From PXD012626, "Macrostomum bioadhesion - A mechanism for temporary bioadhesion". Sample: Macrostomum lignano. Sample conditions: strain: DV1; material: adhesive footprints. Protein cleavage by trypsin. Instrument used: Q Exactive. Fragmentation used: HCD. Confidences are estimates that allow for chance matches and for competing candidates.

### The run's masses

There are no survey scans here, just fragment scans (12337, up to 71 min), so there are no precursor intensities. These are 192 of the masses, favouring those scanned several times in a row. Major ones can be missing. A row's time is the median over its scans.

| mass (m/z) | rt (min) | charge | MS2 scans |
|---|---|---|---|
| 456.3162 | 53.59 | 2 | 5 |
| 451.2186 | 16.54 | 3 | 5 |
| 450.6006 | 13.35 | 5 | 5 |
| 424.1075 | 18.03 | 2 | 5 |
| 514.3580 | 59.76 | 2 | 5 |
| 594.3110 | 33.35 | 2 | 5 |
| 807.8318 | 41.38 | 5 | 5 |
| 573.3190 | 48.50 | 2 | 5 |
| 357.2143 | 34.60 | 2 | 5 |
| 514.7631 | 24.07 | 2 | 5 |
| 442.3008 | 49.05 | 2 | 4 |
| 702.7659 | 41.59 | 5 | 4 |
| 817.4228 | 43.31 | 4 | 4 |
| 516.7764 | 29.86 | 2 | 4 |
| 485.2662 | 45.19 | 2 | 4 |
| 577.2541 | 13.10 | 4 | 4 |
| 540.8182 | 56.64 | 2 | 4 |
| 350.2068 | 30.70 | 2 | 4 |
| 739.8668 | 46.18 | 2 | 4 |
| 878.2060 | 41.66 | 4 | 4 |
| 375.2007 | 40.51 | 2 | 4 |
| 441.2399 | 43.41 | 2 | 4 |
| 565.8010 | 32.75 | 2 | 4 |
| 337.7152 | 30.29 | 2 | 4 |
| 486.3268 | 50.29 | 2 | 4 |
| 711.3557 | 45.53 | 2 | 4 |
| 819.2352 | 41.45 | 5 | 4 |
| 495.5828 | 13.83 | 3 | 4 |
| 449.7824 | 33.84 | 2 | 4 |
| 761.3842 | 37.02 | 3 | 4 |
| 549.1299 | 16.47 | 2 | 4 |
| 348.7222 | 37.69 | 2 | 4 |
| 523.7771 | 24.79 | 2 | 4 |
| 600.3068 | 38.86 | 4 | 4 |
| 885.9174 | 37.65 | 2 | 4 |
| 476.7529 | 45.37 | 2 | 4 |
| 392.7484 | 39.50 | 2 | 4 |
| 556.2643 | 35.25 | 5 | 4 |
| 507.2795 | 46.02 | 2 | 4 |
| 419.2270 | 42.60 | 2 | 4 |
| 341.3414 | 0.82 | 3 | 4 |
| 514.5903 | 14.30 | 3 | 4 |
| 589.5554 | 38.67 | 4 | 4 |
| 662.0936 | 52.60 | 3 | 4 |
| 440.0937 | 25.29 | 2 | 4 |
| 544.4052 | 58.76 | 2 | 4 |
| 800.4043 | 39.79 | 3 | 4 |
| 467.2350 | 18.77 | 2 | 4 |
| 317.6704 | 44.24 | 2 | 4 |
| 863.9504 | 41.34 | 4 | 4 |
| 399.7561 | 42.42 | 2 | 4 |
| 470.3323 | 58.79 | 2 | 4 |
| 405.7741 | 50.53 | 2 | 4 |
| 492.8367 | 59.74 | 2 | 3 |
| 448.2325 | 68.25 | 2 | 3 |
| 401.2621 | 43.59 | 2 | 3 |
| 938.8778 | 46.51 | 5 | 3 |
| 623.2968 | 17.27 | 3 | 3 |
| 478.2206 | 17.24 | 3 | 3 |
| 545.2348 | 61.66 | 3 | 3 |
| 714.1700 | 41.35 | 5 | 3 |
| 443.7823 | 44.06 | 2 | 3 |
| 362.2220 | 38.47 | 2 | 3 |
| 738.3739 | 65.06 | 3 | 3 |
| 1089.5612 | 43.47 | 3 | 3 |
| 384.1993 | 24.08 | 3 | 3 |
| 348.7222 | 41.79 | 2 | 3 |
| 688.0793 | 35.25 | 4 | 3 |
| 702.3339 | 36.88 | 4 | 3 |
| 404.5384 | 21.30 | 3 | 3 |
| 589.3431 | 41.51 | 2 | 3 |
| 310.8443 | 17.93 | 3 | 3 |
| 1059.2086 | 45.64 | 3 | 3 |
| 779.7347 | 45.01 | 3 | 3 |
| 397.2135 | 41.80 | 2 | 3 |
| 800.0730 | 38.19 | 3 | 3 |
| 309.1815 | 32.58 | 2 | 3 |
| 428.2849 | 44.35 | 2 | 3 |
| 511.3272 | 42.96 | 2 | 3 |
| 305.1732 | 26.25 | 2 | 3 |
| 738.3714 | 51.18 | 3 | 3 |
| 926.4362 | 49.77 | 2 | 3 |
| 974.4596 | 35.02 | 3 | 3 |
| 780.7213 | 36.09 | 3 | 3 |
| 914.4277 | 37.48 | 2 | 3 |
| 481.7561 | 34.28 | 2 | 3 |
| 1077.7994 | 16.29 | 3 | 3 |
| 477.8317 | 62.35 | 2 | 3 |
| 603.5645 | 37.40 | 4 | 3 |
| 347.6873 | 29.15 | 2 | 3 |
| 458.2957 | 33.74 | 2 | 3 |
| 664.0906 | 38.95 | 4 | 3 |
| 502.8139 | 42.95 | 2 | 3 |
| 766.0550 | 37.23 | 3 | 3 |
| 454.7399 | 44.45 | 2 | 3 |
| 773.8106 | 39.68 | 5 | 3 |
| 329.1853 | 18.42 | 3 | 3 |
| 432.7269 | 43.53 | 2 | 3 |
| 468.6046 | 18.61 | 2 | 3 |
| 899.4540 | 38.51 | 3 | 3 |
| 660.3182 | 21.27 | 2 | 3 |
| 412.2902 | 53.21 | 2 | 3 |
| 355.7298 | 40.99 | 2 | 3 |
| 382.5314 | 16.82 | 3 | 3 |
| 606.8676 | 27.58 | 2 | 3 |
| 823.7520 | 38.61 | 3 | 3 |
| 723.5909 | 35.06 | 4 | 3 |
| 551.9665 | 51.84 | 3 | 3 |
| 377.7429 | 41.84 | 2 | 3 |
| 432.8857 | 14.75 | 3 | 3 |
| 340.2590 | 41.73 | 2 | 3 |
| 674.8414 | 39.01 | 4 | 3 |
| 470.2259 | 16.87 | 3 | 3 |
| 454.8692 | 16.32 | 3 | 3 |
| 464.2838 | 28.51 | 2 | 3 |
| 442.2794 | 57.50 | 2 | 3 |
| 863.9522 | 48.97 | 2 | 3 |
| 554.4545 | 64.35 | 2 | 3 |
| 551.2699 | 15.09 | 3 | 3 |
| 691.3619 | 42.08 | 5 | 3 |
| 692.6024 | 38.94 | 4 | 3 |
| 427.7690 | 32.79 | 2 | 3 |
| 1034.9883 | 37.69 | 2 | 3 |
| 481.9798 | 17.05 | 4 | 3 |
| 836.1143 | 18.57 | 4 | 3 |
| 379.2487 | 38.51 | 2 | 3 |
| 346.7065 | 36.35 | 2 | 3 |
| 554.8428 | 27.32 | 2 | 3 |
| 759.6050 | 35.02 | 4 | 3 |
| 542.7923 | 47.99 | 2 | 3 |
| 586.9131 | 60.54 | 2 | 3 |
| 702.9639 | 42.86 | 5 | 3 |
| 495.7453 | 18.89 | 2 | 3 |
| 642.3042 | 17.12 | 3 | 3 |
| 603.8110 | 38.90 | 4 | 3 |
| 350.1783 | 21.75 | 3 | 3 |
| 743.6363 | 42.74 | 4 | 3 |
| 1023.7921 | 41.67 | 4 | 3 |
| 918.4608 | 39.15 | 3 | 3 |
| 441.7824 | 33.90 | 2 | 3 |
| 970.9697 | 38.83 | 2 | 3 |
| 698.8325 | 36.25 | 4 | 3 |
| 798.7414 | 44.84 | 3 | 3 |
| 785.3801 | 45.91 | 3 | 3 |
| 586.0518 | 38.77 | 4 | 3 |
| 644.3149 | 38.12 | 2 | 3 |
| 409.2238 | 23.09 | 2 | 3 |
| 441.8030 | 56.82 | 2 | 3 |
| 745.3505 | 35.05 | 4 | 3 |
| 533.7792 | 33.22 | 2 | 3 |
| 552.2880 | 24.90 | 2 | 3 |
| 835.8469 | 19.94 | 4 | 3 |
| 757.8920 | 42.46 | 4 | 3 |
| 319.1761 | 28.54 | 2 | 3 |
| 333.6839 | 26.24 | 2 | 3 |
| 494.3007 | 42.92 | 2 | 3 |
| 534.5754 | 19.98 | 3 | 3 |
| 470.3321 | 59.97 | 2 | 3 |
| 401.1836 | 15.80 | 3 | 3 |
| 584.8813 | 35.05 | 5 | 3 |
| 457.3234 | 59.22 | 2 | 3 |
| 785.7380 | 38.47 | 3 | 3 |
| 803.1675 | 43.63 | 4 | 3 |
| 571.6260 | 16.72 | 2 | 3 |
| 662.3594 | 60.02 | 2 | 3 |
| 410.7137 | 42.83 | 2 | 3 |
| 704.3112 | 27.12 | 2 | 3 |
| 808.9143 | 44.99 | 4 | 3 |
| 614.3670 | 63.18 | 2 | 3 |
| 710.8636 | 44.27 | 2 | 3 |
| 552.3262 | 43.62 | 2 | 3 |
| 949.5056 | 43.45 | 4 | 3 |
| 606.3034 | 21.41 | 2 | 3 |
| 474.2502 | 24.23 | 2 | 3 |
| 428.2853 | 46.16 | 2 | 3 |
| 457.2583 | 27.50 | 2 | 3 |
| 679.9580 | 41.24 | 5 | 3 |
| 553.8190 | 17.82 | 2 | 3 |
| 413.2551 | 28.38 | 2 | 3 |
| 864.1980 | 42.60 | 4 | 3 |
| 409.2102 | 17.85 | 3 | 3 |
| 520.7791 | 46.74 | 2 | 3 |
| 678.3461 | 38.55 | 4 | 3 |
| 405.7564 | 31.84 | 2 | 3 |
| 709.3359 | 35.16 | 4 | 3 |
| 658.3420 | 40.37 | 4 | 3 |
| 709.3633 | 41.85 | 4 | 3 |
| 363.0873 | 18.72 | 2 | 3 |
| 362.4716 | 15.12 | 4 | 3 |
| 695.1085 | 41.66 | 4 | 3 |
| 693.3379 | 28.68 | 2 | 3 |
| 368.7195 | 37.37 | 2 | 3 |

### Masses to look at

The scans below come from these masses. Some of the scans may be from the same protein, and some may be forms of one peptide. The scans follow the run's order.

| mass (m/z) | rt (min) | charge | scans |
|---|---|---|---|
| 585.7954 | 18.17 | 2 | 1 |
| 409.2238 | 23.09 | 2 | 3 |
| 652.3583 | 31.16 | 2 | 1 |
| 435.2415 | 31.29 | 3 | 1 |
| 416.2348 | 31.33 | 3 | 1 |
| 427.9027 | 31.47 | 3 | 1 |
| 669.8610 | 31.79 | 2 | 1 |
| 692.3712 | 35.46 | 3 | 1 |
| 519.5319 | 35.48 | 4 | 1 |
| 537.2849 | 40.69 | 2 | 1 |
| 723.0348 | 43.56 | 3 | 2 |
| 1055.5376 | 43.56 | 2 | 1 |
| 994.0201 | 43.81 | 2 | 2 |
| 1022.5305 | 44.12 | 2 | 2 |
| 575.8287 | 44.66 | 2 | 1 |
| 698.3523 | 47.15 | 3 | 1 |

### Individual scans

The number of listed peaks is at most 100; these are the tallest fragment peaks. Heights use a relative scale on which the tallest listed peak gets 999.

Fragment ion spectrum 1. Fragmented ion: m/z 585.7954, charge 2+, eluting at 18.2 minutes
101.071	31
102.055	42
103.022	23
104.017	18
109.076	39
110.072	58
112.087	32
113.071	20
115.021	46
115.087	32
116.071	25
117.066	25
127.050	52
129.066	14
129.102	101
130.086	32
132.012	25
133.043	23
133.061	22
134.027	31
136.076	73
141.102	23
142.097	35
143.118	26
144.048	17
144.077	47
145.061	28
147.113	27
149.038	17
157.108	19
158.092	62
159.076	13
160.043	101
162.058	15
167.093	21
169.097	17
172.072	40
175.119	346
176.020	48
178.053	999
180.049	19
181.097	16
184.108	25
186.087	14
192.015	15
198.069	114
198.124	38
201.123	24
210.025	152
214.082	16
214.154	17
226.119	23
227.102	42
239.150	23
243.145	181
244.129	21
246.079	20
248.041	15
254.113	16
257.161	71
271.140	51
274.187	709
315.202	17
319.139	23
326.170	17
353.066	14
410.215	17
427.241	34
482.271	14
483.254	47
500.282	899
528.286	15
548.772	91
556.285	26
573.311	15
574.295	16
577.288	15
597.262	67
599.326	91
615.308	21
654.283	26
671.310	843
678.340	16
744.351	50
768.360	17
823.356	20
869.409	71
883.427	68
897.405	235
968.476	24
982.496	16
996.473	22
Interpretation: (+57.02)-NVREDPEVR
Assignment confidence: 0.85
Assignments: 102.055: immonium E | 112.087: immonium R-NH3 | 144.077: a1 | 157.108: y1-H2O | 158.092: y1-NH3 | 172.072: b1 | 175.119: y1 | 227.102: int. PE | 243.145: a2 | 254.113: b2-NH3 | 257.161: y2-NH3 | 271.140: b2 | 274.187: y2 | 326.170: int. PEV | 410.215: b3-NH3 | 427.241: b3 | 482.271: y4-H2O | 483.254: y4-NH3 | 500.282: y4 | 528.286: a4 | 556.285: b4 | 577.288: parent-NH3^2+ | 615.308: y5 | 654.283: b5-NH3 | 671.310: b5 | 744.351: y6 | 768.360: b6 | 869.409: a7 | 883.427: y7-NH3 | 897.405: b7 | 968.476: a8 | 982.496: y8-NH3 | 996.473: b8

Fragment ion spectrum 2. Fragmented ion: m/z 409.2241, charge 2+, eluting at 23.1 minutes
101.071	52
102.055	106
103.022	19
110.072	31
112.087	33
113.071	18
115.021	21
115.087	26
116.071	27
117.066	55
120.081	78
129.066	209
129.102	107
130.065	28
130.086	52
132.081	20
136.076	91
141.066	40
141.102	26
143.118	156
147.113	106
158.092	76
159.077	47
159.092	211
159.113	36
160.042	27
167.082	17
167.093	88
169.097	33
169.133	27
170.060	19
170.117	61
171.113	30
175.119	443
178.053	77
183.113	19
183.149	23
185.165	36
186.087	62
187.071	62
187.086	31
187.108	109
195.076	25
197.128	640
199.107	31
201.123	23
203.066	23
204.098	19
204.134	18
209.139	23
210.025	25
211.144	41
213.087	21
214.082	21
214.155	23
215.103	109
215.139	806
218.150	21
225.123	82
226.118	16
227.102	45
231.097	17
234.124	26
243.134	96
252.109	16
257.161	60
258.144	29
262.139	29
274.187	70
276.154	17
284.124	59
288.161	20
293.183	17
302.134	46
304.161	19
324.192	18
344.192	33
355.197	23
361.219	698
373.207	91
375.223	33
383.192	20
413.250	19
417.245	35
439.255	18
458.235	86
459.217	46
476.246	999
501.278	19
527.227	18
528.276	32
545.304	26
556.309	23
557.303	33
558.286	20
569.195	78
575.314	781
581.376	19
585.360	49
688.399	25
Interpretation: EIVDSVR
Assignment confidence: 0.99
Assignments: 102.055: a1 | 112.087: immonium R-NH3 | 158.092: y1-NH3 | 159.113: int. SV-CO | 169.097: int. SV-H2O | 175.119: y1 | 187.108: int. SV | 203.066: int. DS | 215.103: int. VD | 215.139: a2 | 225.123: b2-H2O | 243.134: b2 | 257.161: y2-NH3 | 274.187: y2 | 284.124: int. VDS-H2O | 288.161: y5^2+ | 302.134: int. VDS | 324.192: b3-H2O | 344.192: y3-NH3 | 361.219: y3 | 458.235: y4-H2O | 459.217: y4-NH3 | 476.246: y4 | 557.303: y5-H2O | 558.286: y5-NH3 | 575.314: y5 | 688.399: y6

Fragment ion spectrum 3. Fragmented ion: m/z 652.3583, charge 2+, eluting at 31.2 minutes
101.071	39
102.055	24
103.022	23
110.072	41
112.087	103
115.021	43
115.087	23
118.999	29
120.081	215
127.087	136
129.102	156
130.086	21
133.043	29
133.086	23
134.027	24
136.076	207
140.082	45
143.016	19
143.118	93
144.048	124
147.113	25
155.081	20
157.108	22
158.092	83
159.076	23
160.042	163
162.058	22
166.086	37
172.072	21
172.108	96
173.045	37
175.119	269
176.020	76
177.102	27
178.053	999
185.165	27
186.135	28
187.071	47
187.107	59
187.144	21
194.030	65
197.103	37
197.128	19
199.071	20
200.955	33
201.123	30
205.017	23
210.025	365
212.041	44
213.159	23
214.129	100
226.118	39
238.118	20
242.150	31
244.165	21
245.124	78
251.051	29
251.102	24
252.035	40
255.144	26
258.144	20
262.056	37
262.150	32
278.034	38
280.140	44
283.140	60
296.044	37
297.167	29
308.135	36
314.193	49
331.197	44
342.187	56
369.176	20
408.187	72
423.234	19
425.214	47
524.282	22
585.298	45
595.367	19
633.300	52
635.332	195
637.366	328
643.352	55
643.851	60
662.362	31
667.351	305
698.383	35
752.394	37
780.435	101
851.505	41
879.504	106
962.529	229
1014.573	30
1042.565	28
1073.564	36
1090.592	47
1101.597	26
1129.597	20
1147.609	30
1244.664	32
Interpretation: (+57.02)-RQPLDLVYSR
Assignment confidence: 0.85
Assignments: 101.071: immonium Q | 112.087: immonium R-NH3 | 136.076: immonium Y | 157.108: y1-H2O | 158.092: y1-NH3 | 175.119: y1 | 186.135: a1 | 214.129: b1 | 245.124: y2-NH3 | 262.150: y2 | 314.193: a2 | 342.187: b2 | 408.187: y3-NH3 | 425.214: y3 | 524.282: y4 | 637.366: y5 | 643.352: parent-H2O^2+ | 643.851: parent-NH3^2+ | 667.351: b5 | 752.394: y6 | 780.435: b6 | 851.505: a7 | 879.504: b7 | 962.529: y8 | 1014.573: a8 | 1042.565: b8 | 1073.564: y9-NH3 | 1090.592: y9 | 1101.597: a9 | 1129.597: b9

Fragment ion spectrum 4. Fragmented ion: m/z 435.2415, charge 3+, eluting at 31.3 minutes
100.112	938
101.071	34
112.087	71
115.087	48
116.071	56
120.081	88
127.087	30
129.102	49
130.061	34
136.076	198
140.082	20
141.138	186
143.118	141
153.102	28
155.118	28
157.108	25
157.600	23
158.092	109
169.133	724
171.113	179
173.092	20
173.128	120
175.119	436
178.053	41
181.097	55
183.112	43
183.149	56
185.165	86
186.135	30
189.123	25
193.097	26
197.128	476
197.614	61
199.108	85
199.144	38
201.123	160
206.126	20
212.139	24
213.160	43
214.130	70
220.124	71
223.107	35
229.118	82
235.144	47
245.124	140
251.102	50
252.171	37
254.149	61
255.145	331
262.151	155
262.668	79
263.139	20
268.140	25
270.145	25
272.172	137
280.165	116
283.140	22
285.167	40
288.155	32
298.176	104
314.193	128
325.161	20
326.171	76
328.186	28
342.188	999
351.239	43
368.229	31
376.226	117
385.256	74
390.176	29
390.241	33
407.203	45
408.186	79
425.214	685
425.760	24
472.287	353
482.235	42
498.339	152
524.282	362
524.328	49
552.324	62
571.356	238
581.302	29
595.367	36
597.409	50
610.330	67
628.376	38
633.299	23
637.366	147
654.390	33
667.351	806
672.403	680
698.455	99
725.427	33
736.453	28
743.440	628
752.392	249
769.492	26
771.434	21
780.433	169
Same neutral mass as scan 3, in a different charge state and at about the same time. Shared peaks include scan 3's b5, b6, y1, y2, y3, y4, y5 and y6.
Interpretation: (+57.02)-RQPLDLVYSR
Assignment confidence: 0.85
Assignments: 101.071: immonium Q | 112.087: immonium R-NH3 | 136.076: immonium Y | 157.108: y1-H2O | 158.092: y1-NH3 | 175.119: y1 | 186.135: a1 | 214.130: b1 | 220.124: b3^2+ | 245.124: y2-NH3 | 262.151: y2 | 314.193: a2 | 325.161: b2-NH3 | 326.171: int. PLD | 328.186: int. DLV | 342.188: b2 | 376.226: int. LVY | 407.203: y3-H2O | 408.186: y3-NH3 | 425.214: y3 | 524.282: y4 | 524.328: a4 | 552.324: b4 | 637.366: y5 | 667.351: b5 | 752.392: y6 | 780.433: b6

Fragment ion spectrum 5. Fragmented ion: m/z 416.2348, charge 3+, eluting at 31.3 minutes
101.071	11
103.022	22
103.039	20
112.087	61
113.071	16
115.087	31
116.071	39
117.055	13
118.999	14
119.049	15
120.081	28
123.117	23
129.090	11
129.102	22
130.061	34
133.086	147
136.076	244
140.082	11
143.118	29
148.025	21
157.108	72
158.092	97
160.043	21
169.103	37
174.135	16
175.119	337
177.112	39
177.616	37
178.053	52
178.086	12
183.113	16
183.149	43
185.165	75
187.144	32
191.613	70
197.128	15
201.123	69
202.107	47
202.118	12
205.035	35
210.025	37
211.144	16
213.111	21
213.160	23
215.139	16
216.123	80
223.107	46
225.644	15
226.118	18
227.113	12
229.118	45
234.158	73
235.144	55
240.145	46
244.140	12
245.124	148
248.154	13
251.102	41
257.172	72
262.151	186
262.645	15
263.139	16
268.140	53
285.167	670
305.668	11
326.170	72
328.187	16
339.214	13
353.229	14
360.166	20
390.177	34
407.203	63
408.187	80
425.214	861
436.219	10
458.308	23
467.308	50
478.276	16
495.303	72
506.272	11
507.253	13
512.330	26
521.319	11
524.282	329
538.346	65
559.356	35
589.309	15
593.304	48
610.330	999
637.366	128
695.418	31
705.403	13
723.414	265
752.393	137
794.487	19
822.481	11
Against scan 3, the neutral mass is about 57.02 Da lighter. Shared peaks include that scan's y1, y2, y3, y4, y5 and y6. Shifted by that mass: that scan's b2 to 285.167, b5 to 610.330, b6 to 723.414, b7 to 822.481.
Interpretation: RQPLDLVYSR
Assignment confidence: 0.99
Assignments: 101.071: immonium Q | 112.087: immonium R-NH3 | 136.076: immonium Y | 157.108: y1-H2O | 158.092: y1-NH3 | 175.119: y1 | 183.149: int. PL-CO | 185.165: int. LV-CO | 191.613: b3^2+ | 201.123: int. LD-CO | 211.144: int. PL | 213.111: y3^2+ | 213.160: int. LV | 223.107: int. YS-CO | 226.118: int. QP | 229.118: int. LD | 235.144: int. VY-CO | 244.140: y2-H2O | 245.124: y2-NH3 | 248.154: b4^2+ | 251.102: int. YS | 257.172: a2 | 262.151: y2 | 262.645: y4^2+ | 263.139: int. VY | 268.140: b2-NH3 | 285.167: b2 | 305.668: b5^2+ | 326.170: int. PLD | 328.187: int. DLV | 407.203: y3-H2O | 408.187: y3-NH3 | 425.214: y3 | 467.308: a4 | 478.276: b4-NH3 | 495.303: b4 | 506.272: y4-H2O | 507.253: y4-NH3 | 524.282: y4 | 593.304: b5-NH3 | 610.330: b5 | 637.366: y5 | 695.418: a6 | 705.403: b6-H2O | 723.414: b6 | 752.393: y6 | 794.487: a7 | 822.481: b7

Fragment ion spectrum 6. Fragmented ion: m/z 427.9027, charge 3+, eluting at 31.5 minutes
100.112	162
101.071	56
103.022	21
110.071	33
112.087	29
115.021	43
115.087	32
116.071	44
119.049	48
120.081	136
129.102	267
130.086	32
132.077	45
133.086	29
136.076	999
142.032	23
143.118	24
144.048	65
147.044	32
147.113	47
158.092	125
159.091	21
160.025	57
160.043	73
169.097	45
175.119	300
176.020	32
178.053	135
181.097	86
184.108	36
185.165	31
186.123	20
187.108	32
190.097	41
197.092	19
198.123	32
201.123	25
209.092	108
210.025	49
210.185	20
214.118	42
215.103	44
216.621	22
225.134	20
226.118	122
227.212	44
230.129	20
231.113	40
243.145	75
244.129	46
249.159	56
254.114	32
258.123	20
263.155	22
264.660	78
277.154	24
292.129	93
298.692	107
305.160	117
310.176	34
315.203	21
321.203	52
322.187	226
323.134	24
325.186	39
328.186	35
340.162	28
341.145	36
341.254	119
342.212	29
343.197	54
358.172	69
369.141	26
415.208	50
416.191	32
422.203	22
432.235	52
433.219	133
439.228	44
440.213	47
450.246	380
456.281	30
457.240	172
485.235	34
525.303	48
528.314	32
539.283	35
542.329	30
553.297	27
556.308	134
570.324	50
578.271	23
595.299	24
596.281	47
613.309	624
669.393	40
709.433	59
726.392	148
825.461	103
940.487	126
Interpretation: VNKDVLYQFR
Assignment confidence: 0.99
Assignments: 101.071: immonium Q | 112.087: immonium R-NH3 | 120.081: immonium F | 136.076: immonium Y | 158.092: y1-NH3 | 175.119: y1 | 186.123: a2 | 187.108: int. DV-CO | 197.092: b2-NH3 | 214.118: b2 | 215.103: int. DV | 243.145: int. NK | 244.129: int. KD | 249.159: int. LY-CO | 277.154: int. LY | 292.129: int. YQ | 305.160: y2-NH3 | 322.187: y2 | 325.186: b3-NH3 | 328.186: int. DVL | 342.212: b3 | 343.197: int. KDV | 358.172: int. NKD | 432.235: y3-H2O | 433.219: y3-NH3 | 439.228: b4-H2O | 440.213: b4-NH3 | 450.246: y3 | 456.281: int. KDVL | 457.240: b4 | 528.314: a5 | 539.283: b5-NH3 | 556.308: b5 | 595.299: y4-H2O | 596.281: y4-NH3 | 613.309: y4 | 669.393: b6 | 726.392: y5 | 825.461: y6 | 940.487: y7

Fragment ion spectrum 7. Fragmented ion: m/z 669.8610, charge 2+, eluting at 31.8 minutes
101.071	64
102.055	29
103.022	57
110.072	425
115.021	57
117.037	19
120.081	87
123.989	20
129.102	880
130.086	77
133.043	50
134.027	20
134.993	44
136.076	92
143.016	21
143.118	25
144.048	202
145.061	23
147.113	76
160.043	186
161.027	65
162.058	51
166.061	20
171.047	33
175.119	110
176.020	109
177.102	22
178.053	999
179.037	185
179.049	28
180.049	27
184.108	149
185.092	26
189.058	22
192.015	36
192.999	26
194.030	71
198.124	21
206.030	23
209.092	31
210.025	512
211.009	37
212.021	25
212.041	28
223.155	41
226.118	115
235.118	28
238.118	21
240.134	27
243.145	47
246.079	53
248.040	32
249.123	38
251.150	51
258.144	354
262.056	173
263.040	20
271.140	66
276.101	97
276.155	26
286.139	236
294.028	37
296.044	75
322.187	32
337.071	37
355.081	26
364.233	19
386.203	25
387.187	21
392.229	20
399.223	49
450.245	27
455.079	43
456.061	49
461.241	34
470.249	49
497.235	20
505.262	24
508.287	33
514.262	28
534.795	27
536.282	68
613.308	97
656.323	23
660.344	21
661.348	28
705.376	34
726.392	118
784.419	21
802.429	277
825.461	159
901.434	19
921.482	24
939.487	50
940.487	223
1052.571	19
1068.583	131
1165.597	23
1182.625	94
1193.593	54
Compared with scan 6, the neutral mass is about 57.02 Da heavier. Shared peaks include that scan's y1, y2, y3, y4, y5, y6 and y7. Shifted by that mass: that scan's b2 to 271.140, b4 to 514.262.
Interpretation: (+57.02)-VNKDVLYQFR
Assignment confidence: 0.85
Assignments: 101.071: immonium Q | 120.081: immonium F | 129.102: a1 | 136.076: immonium Y | 175.119: y1 | 243.145: a2 | 271.140: b2 | 322.187: y2 | 450.245: y3 | 497.235: b4-NH3 | 514.262: b4 | 534.795: y8^2+ | 613.308: y4 | 661.348: parent-NH3^2+ | 726.392: y5 | 825.461: y6 | 940.487: y7 | 1068.583: y8 | 1165.597: y9-NH3 | 1182.625: y9

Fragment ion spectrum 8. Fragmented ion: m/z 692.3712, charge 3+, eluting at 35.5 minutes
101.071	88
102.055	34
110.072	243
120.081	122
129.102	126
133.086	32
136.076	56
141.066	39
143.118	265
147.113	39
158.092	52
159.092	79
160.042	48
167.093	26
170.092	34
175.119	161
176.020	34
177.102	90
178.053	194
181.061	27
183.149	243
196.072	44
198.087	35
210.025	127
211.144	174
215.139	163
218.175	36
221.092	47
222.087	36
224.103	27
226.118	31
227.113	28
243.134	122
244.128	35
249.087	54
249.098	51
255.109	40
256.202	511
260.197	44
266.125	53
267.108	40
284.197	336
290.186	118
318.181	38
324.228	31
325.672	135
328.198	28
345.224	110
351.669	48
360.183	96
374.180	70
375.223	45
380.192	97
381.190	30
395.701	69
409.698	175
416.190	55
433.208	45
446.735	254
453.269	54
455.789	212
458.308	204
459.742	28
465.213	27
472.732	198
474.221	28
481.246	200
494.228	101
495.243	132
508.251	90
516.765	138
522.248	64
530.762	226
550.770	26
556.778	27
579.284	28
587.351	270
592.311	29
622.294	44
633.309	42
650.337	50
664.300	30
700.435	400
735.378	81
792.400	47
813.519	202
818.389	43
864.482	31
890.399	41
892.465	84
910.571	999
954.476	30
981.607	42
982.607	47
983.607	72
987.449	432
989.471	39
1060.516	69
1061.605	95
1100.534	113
Interpretation: no peptide assigned

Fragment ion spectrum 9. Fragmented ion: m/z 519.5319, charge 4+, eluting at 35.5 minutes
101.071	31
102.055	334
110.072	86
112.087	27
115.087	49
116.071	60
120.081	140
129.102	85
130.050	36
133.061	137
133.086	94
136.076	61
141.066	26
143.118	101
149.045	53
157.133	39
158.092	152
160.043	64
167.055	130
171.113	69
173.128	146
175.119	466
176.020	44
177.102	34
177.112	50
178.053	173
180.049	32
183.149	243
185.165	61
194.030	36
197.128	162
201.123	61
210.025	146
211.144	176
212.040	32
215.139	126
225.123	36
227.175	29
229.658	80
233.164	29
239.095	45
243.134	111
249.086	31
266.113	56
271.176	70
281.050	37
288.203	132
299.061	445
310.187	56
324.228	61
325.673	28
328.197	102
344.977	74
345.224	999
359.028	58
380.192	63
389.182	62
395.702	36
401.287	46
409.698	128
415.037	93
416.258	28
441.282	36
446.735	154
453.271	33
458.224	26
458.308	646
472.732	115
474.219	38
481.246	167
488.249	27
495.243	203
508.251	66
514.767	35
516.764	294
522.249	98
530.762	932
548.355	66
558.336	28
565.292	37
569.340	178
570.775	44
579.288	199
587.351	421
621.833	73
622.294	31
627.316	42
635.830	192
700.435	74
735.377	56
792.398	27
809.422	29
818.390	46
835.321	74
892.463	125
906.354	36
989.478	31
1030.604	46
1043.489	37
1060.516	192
Interpretation: not identified

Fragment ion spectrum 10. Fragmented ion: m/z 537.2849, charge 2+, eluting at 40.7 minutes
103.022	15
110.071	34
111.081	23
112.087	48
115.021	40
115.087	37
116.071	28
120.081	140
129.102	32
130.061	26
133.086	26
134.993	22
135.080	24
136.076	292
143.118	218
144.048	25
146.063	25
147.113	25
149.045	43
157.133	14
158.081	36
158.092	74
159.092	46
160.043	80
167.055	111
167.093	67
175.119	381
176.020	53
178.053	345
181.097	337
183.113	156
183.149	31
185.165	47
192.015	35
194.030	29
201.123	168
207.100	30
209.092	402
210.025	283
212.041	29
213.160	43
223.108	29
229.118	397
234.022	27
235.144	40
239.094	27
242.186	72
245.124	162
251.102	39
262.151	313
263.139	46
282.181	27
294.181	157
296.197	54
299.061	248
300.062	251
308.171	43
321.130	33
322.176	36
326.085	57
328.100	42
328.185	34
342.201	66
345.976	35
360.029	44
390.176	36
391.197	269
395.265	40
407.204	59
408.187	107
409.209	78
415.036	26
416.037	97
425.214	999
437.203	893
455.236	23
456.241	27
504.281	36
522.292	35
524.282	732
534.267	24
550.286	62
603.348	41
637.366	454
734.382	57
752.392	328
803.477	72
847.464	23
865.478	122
Relative to scan 5, this peptide measures about 173.13 Da lighter. The peaks in common include that scan's y1, y2, y3, y4, y5 and y6. Moved by the same mass: scan 5's b4 to 322.176 (b3 here), b5 to 437.203 (b4 here), b6 to 550.286 (b5 here).
Interpretation: (-17.03)-QPLDLVYSR
Assignment confidence: 0.99
Assignments: 112.087: immonium R-NH3 | 136.076: immonium Y | 158.092: y1-NH3 | 175.119: y1 | 181.097: a2 | 185.165: int. LV-CO | 201.123: int. LD-CO | 209.092: b2 | 213.160: int. LV | 223.108: int. YS-CO | 229.118: int. LD | 235.144: int. VY-CO | 245.124: y2-NH3 | 251.102: int. YS | 262.151: y2 | 263.139: int. VY | 294.181: a3 | 322.176: b3 | 328.185: int. DLV | 342.201: int. LDL | 407.204: y3-H2O | 408.187: y3-NH3 | 409.209: a4 | 425.214: y3 | 437.203: b4 | 522.292: a5 | 524.282: y4 | 550.286: b5 | 637.366: y5 | 734.382: y6-H2O | 752.392: y6 | 847.464: y7-H2O | 865.478: y7

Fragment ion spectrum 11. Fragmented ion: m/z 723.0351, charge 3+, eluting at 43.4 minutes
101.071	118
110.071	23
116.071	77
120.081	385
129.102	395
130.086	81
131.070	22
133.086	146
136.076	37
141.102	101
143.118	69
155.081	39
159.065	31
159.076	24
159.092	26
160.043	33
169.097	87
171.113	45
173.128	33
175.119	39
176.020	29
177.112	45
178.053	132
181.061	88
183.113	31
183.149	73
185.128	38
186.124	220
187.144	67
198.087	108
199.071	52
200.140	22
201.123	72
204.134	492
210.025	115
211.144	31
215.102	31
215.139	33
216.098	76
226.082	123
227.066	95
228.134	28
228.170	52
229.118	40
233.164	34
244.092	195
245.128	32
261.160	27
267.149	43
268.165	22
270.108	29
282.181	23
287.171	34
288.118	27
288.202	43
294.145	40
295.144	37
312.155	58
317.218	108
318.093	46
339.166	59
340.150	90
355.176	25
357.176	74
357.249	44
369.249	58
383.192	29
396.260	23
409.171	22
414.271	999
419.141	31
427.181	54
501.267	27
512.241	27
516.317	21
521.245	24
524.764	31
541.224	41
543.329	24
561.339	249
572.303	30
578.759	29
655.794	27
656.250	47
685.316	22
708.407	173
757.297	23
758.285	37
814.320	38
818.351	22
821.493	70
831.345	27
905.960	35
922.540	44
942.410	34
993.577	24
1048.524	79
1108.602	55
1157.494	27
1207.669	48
Interpretation: unidentified

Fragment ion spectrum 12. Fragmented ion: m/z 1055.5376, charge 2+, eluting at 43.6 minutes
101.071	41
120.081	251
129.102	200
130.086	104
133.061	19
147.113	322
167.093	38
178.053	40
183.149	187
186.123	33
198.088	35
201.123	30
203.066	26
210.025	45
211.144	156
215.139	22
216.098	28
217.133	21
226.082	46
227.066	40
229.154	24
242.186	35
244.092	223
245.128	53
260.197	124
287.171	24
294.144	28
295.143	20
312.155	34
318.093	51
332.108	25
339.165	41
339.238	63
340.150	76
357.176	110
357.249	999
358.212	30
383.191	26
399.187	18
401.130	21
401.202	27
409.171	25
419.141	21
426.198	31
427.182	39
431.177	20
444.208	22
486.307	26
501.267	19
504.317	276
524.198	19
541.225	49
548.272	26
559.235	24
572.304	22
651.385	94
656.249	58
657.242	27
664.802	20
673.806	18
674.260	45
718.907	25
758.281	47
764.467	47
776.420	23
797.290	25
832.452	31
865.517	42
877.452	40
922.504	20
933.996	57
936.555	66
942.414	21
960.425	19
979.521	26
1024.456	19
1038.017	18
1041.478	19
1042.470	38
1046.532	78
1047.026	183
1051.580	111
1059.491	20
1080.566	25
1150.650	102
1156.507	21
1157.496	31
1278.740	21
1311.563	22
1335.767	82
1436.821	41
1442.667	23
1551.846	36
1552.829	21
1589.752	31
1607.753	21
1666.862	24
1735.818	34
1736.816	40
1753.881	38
Interpretation: QDLSDDTGKVDATLFFPLK
Assignment confidence: 0.99
Assignments: 101.071: a1 | 120.081: immonium F | 129.102: y1-H2O | 130.086: y1-NH3 | 147.113: y1 | 183.149: int. PL-CO | 186.123: int. GK | 201.123: int. LS | 203.066: int. SD | 211.144: int. PL | 215.139: int. TL | 216.098: a2 | 217.133: int. FP-CO | 226.082: b2-H2O | 227.066: b2-NH3 | 242.186: y2-H2O | 244.092: b2 | 245.128: int. FP | 260.197: y2 | 287.171: int. TGK | 295.143: int. FF | 318.093: int. SDD | 332.108: int. DDT | 339.165: b3-H2O | 339.238: y3-H2O | 340.150: b3-NH3 | 357.176: b3 | 357.249: y3 | 358.212: int. FPL | 401.202: int. DATL | 419.141: int. SDDT | 426.198: b4-H2O | 427.182: b4-NH3 | 431.177: int. DLSD | 444.208: b4 | 486.307: y4-H2O | 504.317: y4 | 541.225: b5-H2O | 559.235: b5 | 651.385: y5 | 656.249: b6-H2O | 657.242: b6-NH3 | 664.802: b13-H2O^2+ | 673.806: b13^2+ | 674.260: b6 | 718.907: y13^2+ | 758.281: b7-NH3 | 764.467: y6 | 776.420: y14^2+ | 865.517: y7 | 877.452: y16^2+ | 933.996: y17^2+ | 936.555: y8 | 942.414: b9-H2O | 960.425: b9 | 1041.478: b10-H2O | 1042.470: b10-NH3 | 1046.532: parent-H2O^2+ | 1047.026: parent-NH3^2+ | 1051.580: y9 | 1059.491: b10 | 1150.650: y10 | 1156.507: b11-H2O | 1157.496: b11-NH3 | 1278.740: y11 | 1335.767: y12 | 1436.821: y13 | 1442.667: b14-NH3 | 1551.846: y14 | 1666.862: y15 | 1735.818: b16-H2O | 1736.816: b16-H2O isotope

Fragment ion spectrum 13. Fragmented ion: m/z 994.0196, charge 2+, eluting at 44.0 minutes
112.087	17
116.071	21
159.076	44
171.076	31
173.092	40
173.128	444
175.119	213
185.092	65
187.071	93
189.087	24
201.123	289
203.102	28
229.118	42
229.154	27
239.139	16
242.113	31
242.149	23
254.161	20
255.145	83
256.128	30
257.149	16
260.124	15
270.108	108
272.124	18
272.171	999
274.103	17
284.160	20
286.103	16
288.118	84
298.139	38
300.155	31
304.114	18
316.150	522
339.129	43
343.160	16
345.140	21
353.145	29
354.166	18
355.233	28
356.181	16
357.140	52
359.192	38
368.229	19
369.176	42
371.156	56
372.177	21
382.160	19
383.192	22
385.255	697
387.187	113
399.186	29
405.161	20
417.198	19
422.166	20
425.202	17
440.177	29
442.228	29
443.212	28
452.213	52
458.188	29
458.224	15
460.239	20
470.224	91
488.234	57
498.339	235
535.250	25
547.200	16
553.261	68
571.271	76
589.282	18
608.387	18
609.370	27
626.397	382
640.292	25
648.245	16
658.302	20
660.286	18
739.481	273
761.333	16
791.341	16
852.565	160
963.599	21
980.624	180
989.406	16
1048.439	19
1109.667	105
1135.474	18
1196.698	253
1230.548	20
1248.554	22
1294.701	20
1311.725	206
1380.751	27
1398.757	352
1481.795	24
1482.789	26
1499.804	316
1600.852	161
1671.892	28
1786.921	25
Interpretation: SLDATTSDSEQLLQILPR
Assignment confidence: 0.99
Assignments: 112.087: immonium R-NH3 | 159.076: int. DA-CO | 171.076: int. TS-H2O | 173.092: int. AT | 173.128: a2 | 175.119: y1 | 185.092: int. TT-H2O | 187.071: int. DA | 189.087: int. TS | 201.123: b2 | 203.102: int. TT | 229.118: int. LD | 242.149: int. QL | 254.161: y2-H2O | 255.145: y2-NH3 | 270.108: int. DAT-H2O | 272.171: y2 | 286.103: int. TSD-H2O | 288.118: int. DAT | 298.139: b3-H2O | 300.155: int. LDA | 304.114: int. TSD | 316.150: b3 | 345.140: int. SEQ | 355.233: int. QLL | 359.192: a4 | 368.229: y3-NH3 | 369.176: b4-H2O | 385.255: y3 | 387.187: b4 | 405.161: int. TTSD | 458.224: int. SEQL | 460.239: a5 | 470.224: b5-H2O | 488.234: b5 | 498.339: y4 | 571.271: b6-H2O | 589.282: b6 | 609.370: y5-NH3 | 626.397: y5 | 658.302: b7-H2O | 739.481: y6 | 791.341: b8 | 852.565: y7 | 963.599: y8-NH3 | 980.624: y8 | 989.406: b10-H2O | 1109.667: y9 | 1135.474: b11 | 1196.698: y10 | 1230.548: b12-H2O | 1248.554: b12 | 1294.701: y11-NH3 | 1311.725: y11 | 1380.751: y12-H2O | 1398.757: y12 | 1481.795: y13-H2O | 1482.789: y13-NH3 | 1499.804: y13 | 1600.852: y14 | 1671.892: y15 | 1786.921: y16

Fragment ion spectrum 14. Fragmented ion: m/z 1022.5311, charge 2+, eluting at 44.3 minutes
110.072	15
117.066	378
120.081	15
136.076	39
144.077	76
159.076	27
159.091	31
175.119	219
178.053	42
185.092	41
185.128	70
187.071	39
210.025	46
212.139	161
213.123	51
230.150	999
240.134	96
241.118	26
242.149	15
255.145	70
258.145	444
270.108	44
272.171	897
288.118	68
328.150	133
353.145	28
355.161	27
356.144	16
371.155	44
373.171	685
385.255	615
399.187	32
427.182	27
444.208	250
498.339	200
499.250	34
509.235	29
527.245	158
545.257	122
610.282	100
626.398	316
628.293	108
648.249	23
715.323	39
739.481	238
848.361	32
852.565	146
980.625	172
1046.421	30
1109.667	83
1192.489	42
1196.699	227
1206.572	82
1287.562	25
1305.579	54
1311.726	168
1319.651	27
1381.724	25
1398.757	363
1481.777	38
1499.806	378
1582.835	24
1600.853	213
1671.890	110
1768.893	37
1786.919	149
Interpretation: (+57.02)-SLDATTSDSEQLLQILPR
Assignment confidence: 0.50
Assignments: 117.066: a1 | 159.076: int. DA-CO | 175.119: y1 | 187.071: int. DA | 230.150: a2 | 240.134: b2-H2O | 242.149: int. QL | 255.145: y2-NH3 | 258.145: b2 | 270.108: int. DAT-H2O | 272.171: y2 | 288.118: int. DAT | 355.161: b3-H2O | 373.171: b3 | 385.255: y3 | 444.208: b4 | 498.339: y4 | 527.245: b5-H2O | 545.257: b5 | 626.398: y5 | 628.293: b6-H2O | 715.323: b7-H2O | 739.481: y6 | 848.361: b8 | 852.565: y7 | 980.625: y8 | 1046.421: b10-H2O | 1109.667: y9 | 1192.489: b11 | 1196.699: y10 | 1287.562: b12-H2O | 1305.579: b12 | 1311.726: y11 | 1381.724: y12-NH3 | 1398.757: y12 | 1499.806: y13 | 1582.835: y14-H2O | 1600.853: y14 | 1671.890: y15 | 1768.893: y16-H2O | 1786.919: y16

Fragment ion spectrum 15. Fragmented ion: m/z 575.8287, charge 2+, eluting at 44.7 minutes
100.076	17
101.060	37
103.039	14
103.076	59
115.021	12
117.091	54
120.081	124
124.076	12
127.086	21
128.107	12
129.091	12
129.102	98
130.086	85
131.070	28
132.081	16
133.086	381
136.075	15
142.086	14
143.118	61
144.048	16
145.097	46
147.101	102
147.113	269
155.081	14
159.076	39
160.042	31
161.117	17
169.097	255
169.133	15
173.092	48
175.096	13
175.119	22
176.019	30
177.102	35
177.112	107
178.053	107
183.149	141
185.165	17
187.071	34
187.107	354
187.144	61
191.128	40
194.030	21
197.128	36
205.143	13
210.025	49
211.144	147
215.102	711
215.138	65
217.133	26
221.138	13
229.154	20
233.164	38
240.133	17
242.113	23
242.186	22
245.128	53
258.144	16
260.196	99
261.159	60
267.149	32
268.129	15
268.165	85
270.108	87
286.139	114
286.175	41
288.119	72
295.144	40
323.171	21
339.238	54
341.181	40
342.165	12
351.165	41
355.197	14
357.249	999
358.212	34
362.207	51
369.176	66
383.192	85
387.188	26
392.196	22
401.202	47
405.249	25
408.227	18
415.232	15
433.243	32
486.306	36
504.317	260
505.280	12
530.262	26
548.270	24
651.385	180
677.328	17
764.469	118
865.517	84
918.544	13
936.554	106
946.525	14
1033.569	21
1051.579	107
Relative to scan 12, the neutral mass is about 959.42 Da lighter. Recurring here: scan 12's y2, y3, y4, y5, y6, y7, y8 and y9.
Interpretation: VDATLFFPLK
Assignment confidence: 0.99
Assignments: 120.081: immonium F | 129.102: y1-H2O | 130.086: y1-NH3 | 145.097: int. AT-CO | 147.113: y1 | 155.081: int. AT-H2O | 159.076: int. DA-CO | 173.092: int. AT | 183.149: int. PL-CO | 187.071: int. DA | 187.107: a2 | 187.144: int. TL-CO | 197.128: int. TL-H2O | 211.144: int. PL | 215.102: b2 | 215.138: int. TL | 217.133: int. FP-CO | 233.164: int. LF-CO | 242.186: y2-H2O | 245.128: int. FP | 258.144: a3 | 260.196: y2 | 261.159: int. LF | 267.149: int. FF-CO | 268.129: b3-H2O | 268.165: int. ATL-H2O | 270.108: int. DAT-H2O | 286.139: b3 | 286.175: int. ATL | 288.119: int. DAT | 295.144: int. FF | 339.238: y3-H2O | 357.249: y3 | 358.212: int. FPL | 362.207: int. TLF | 369.176: b4-H2O | 387.188: b4 | 392.196: int. FFP | 401.202: int. DATL | 408.227: int. LFF | 433.243: int. ATLF | 486.306: y4-H2O | 504.317: y4 | 505.280: int. LFFP | 651.385: y5 | 764.469: y6 | 865.517: y7 | 918.544: y8-H2O | 936.554: y8 | 1033.569: y9-H2O | 1051.579: y9

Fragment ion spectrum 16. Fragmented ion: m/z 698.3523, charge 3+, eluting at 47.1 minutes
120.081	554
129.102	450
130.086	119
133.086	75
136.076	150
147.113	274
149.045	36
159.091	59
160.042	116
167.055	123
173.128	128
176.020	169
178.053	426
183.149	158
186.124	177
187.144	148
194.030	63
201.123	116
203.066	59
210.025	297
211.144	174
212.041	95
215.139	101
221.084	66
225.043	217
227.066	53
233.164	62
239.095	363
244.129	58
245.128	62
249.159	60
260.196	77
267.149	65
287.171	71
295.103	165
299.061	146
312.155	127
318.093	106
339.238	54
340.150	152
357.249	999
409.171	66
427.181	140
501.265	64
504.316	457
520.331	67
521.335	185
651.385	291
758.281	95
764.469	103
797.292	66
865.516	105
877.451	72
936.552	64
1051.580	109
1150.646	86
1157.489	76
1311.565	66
Compared with scan 12, the neutral mass is about 17.03 Da lighter. Recurring here: that scan's y4, y5, y6, y7, y8, y9, y10 and y16^2+. Moved by the same mass: that scan's b2 to 227.066, b3 to 340.150, b4 to 427.181.
Interpretation: (-17.03)-QDLSDDTGKVDATLFFPLK
Assignment confidence: 0.99
Assignments: 120.081: immonium F | 129.102: y1-H2O | 130.086: y1-NH3 | 147.113: y1 | 173.128: int. LS-CO | 183.149: int. PL-CO | 186.124: int. GK | 187.144: int. TL-CO | 201.123: int. LS | 203.066: int. SD | 211.144: int. PL | 215.139: int. TL | 227.066: b2 | 245.128: int. FP | 260.196: y2 | 287.171: int. TGK | 312.155: a3 | 318.093: int. SDD | 339.238: y3-H2O | 340.150: b3 | 357.249: y3 | 409.171: b4-H2O | 427.181: b4 | 504.316: y4 | 651.385: y5 | 758.281: b7 | 764.469: y6 | 797.292: b8-H2O | 865.516: y7 | 877.451: y16^2+ | 936.552: y8 | 1051.580: y9 | 1150.646: y10 | 1157.489: b11 | 1311.565: b13-H2O

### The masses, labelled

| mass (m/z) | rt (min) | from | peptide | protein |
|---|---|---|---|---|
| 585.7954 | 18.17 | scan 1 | (+57.02)-NVREDPEVR | Vitellogenin domain-containing protein (A0A1I8JCU4) |
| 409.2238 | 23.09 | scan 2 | EIVDSVR | Vitellogenin domain-containing protein (A0A1I8JCU4) |
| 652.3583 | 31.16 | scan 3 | (+57.02)-RQPLDLVYSR | Vitellogenin domain-containing protein (A0A1I8JCU4) |
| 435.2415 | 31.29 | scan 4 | (+57.02)-RQPLDLVYSR | Vitellogenin domain-containing protein (A0A1I8JCU4) |
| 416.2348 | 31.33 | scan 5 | RQPLDLVYSR | Vitellogenin domain-containing protein (A0A1I8JCU4) |
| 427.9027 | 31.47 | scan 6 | VNKDVLYQFR | Vitellogenin domain-containing protein (A0A1I8JCU4) |
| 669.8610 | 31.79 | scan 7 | (+57.02)-VNKDVLYQFR | Vitellogenin domain-containing protein (A0A1I8JCU4) |
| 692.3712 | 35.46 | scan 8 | no label | - |
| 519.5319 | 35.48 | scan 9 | no label | - |
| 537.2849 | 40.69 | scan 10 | (-17.03)-QPLDLVYSR | Vitellogenin domain-containing protein (A0A1I8JCU4) |
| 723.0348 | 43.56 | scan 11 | no label | - |
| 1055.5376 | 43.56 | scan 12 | QDLSDDTGKVDATLFFPLK | Vitellogenin domain-containing protein (A0A1I8JCU4) |
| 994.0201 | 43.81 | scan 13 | SLDATTSDSEQLLQILPR | Vitellogenin domain-containing protein (A0A1I8JCU4) |
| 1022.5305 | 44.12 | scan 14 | (+57.02)-SLDATTSDSEQLLQILPR (only a guess) | Vitellogenin domain-containing protein (A0A1I8JCU4), if the peptide is right |
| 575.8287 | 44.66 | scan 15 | VDATLFFPLK | Vitellogenin domain-containing protein (A0A1I8JCU4) |
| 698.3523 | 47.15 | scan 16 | (-17.03)-QDLSDDTGKVDATLFFPLK | Vitellogenin domain-containing protein (A0A1I8JCU4) |

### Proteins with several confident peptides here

- Scans 1, 2, 3, 4, 5, 6, 7, 10, 12, 13, 15 and 16: 8 peptides of Vitellogenin domain-containing protein (A0A1I8JCU4). These scans cover residues 665-673, 742-751, 839-856, 883-889, 948-966 and 992-1001 of its 2081 residues. Scan 14 may belong here too.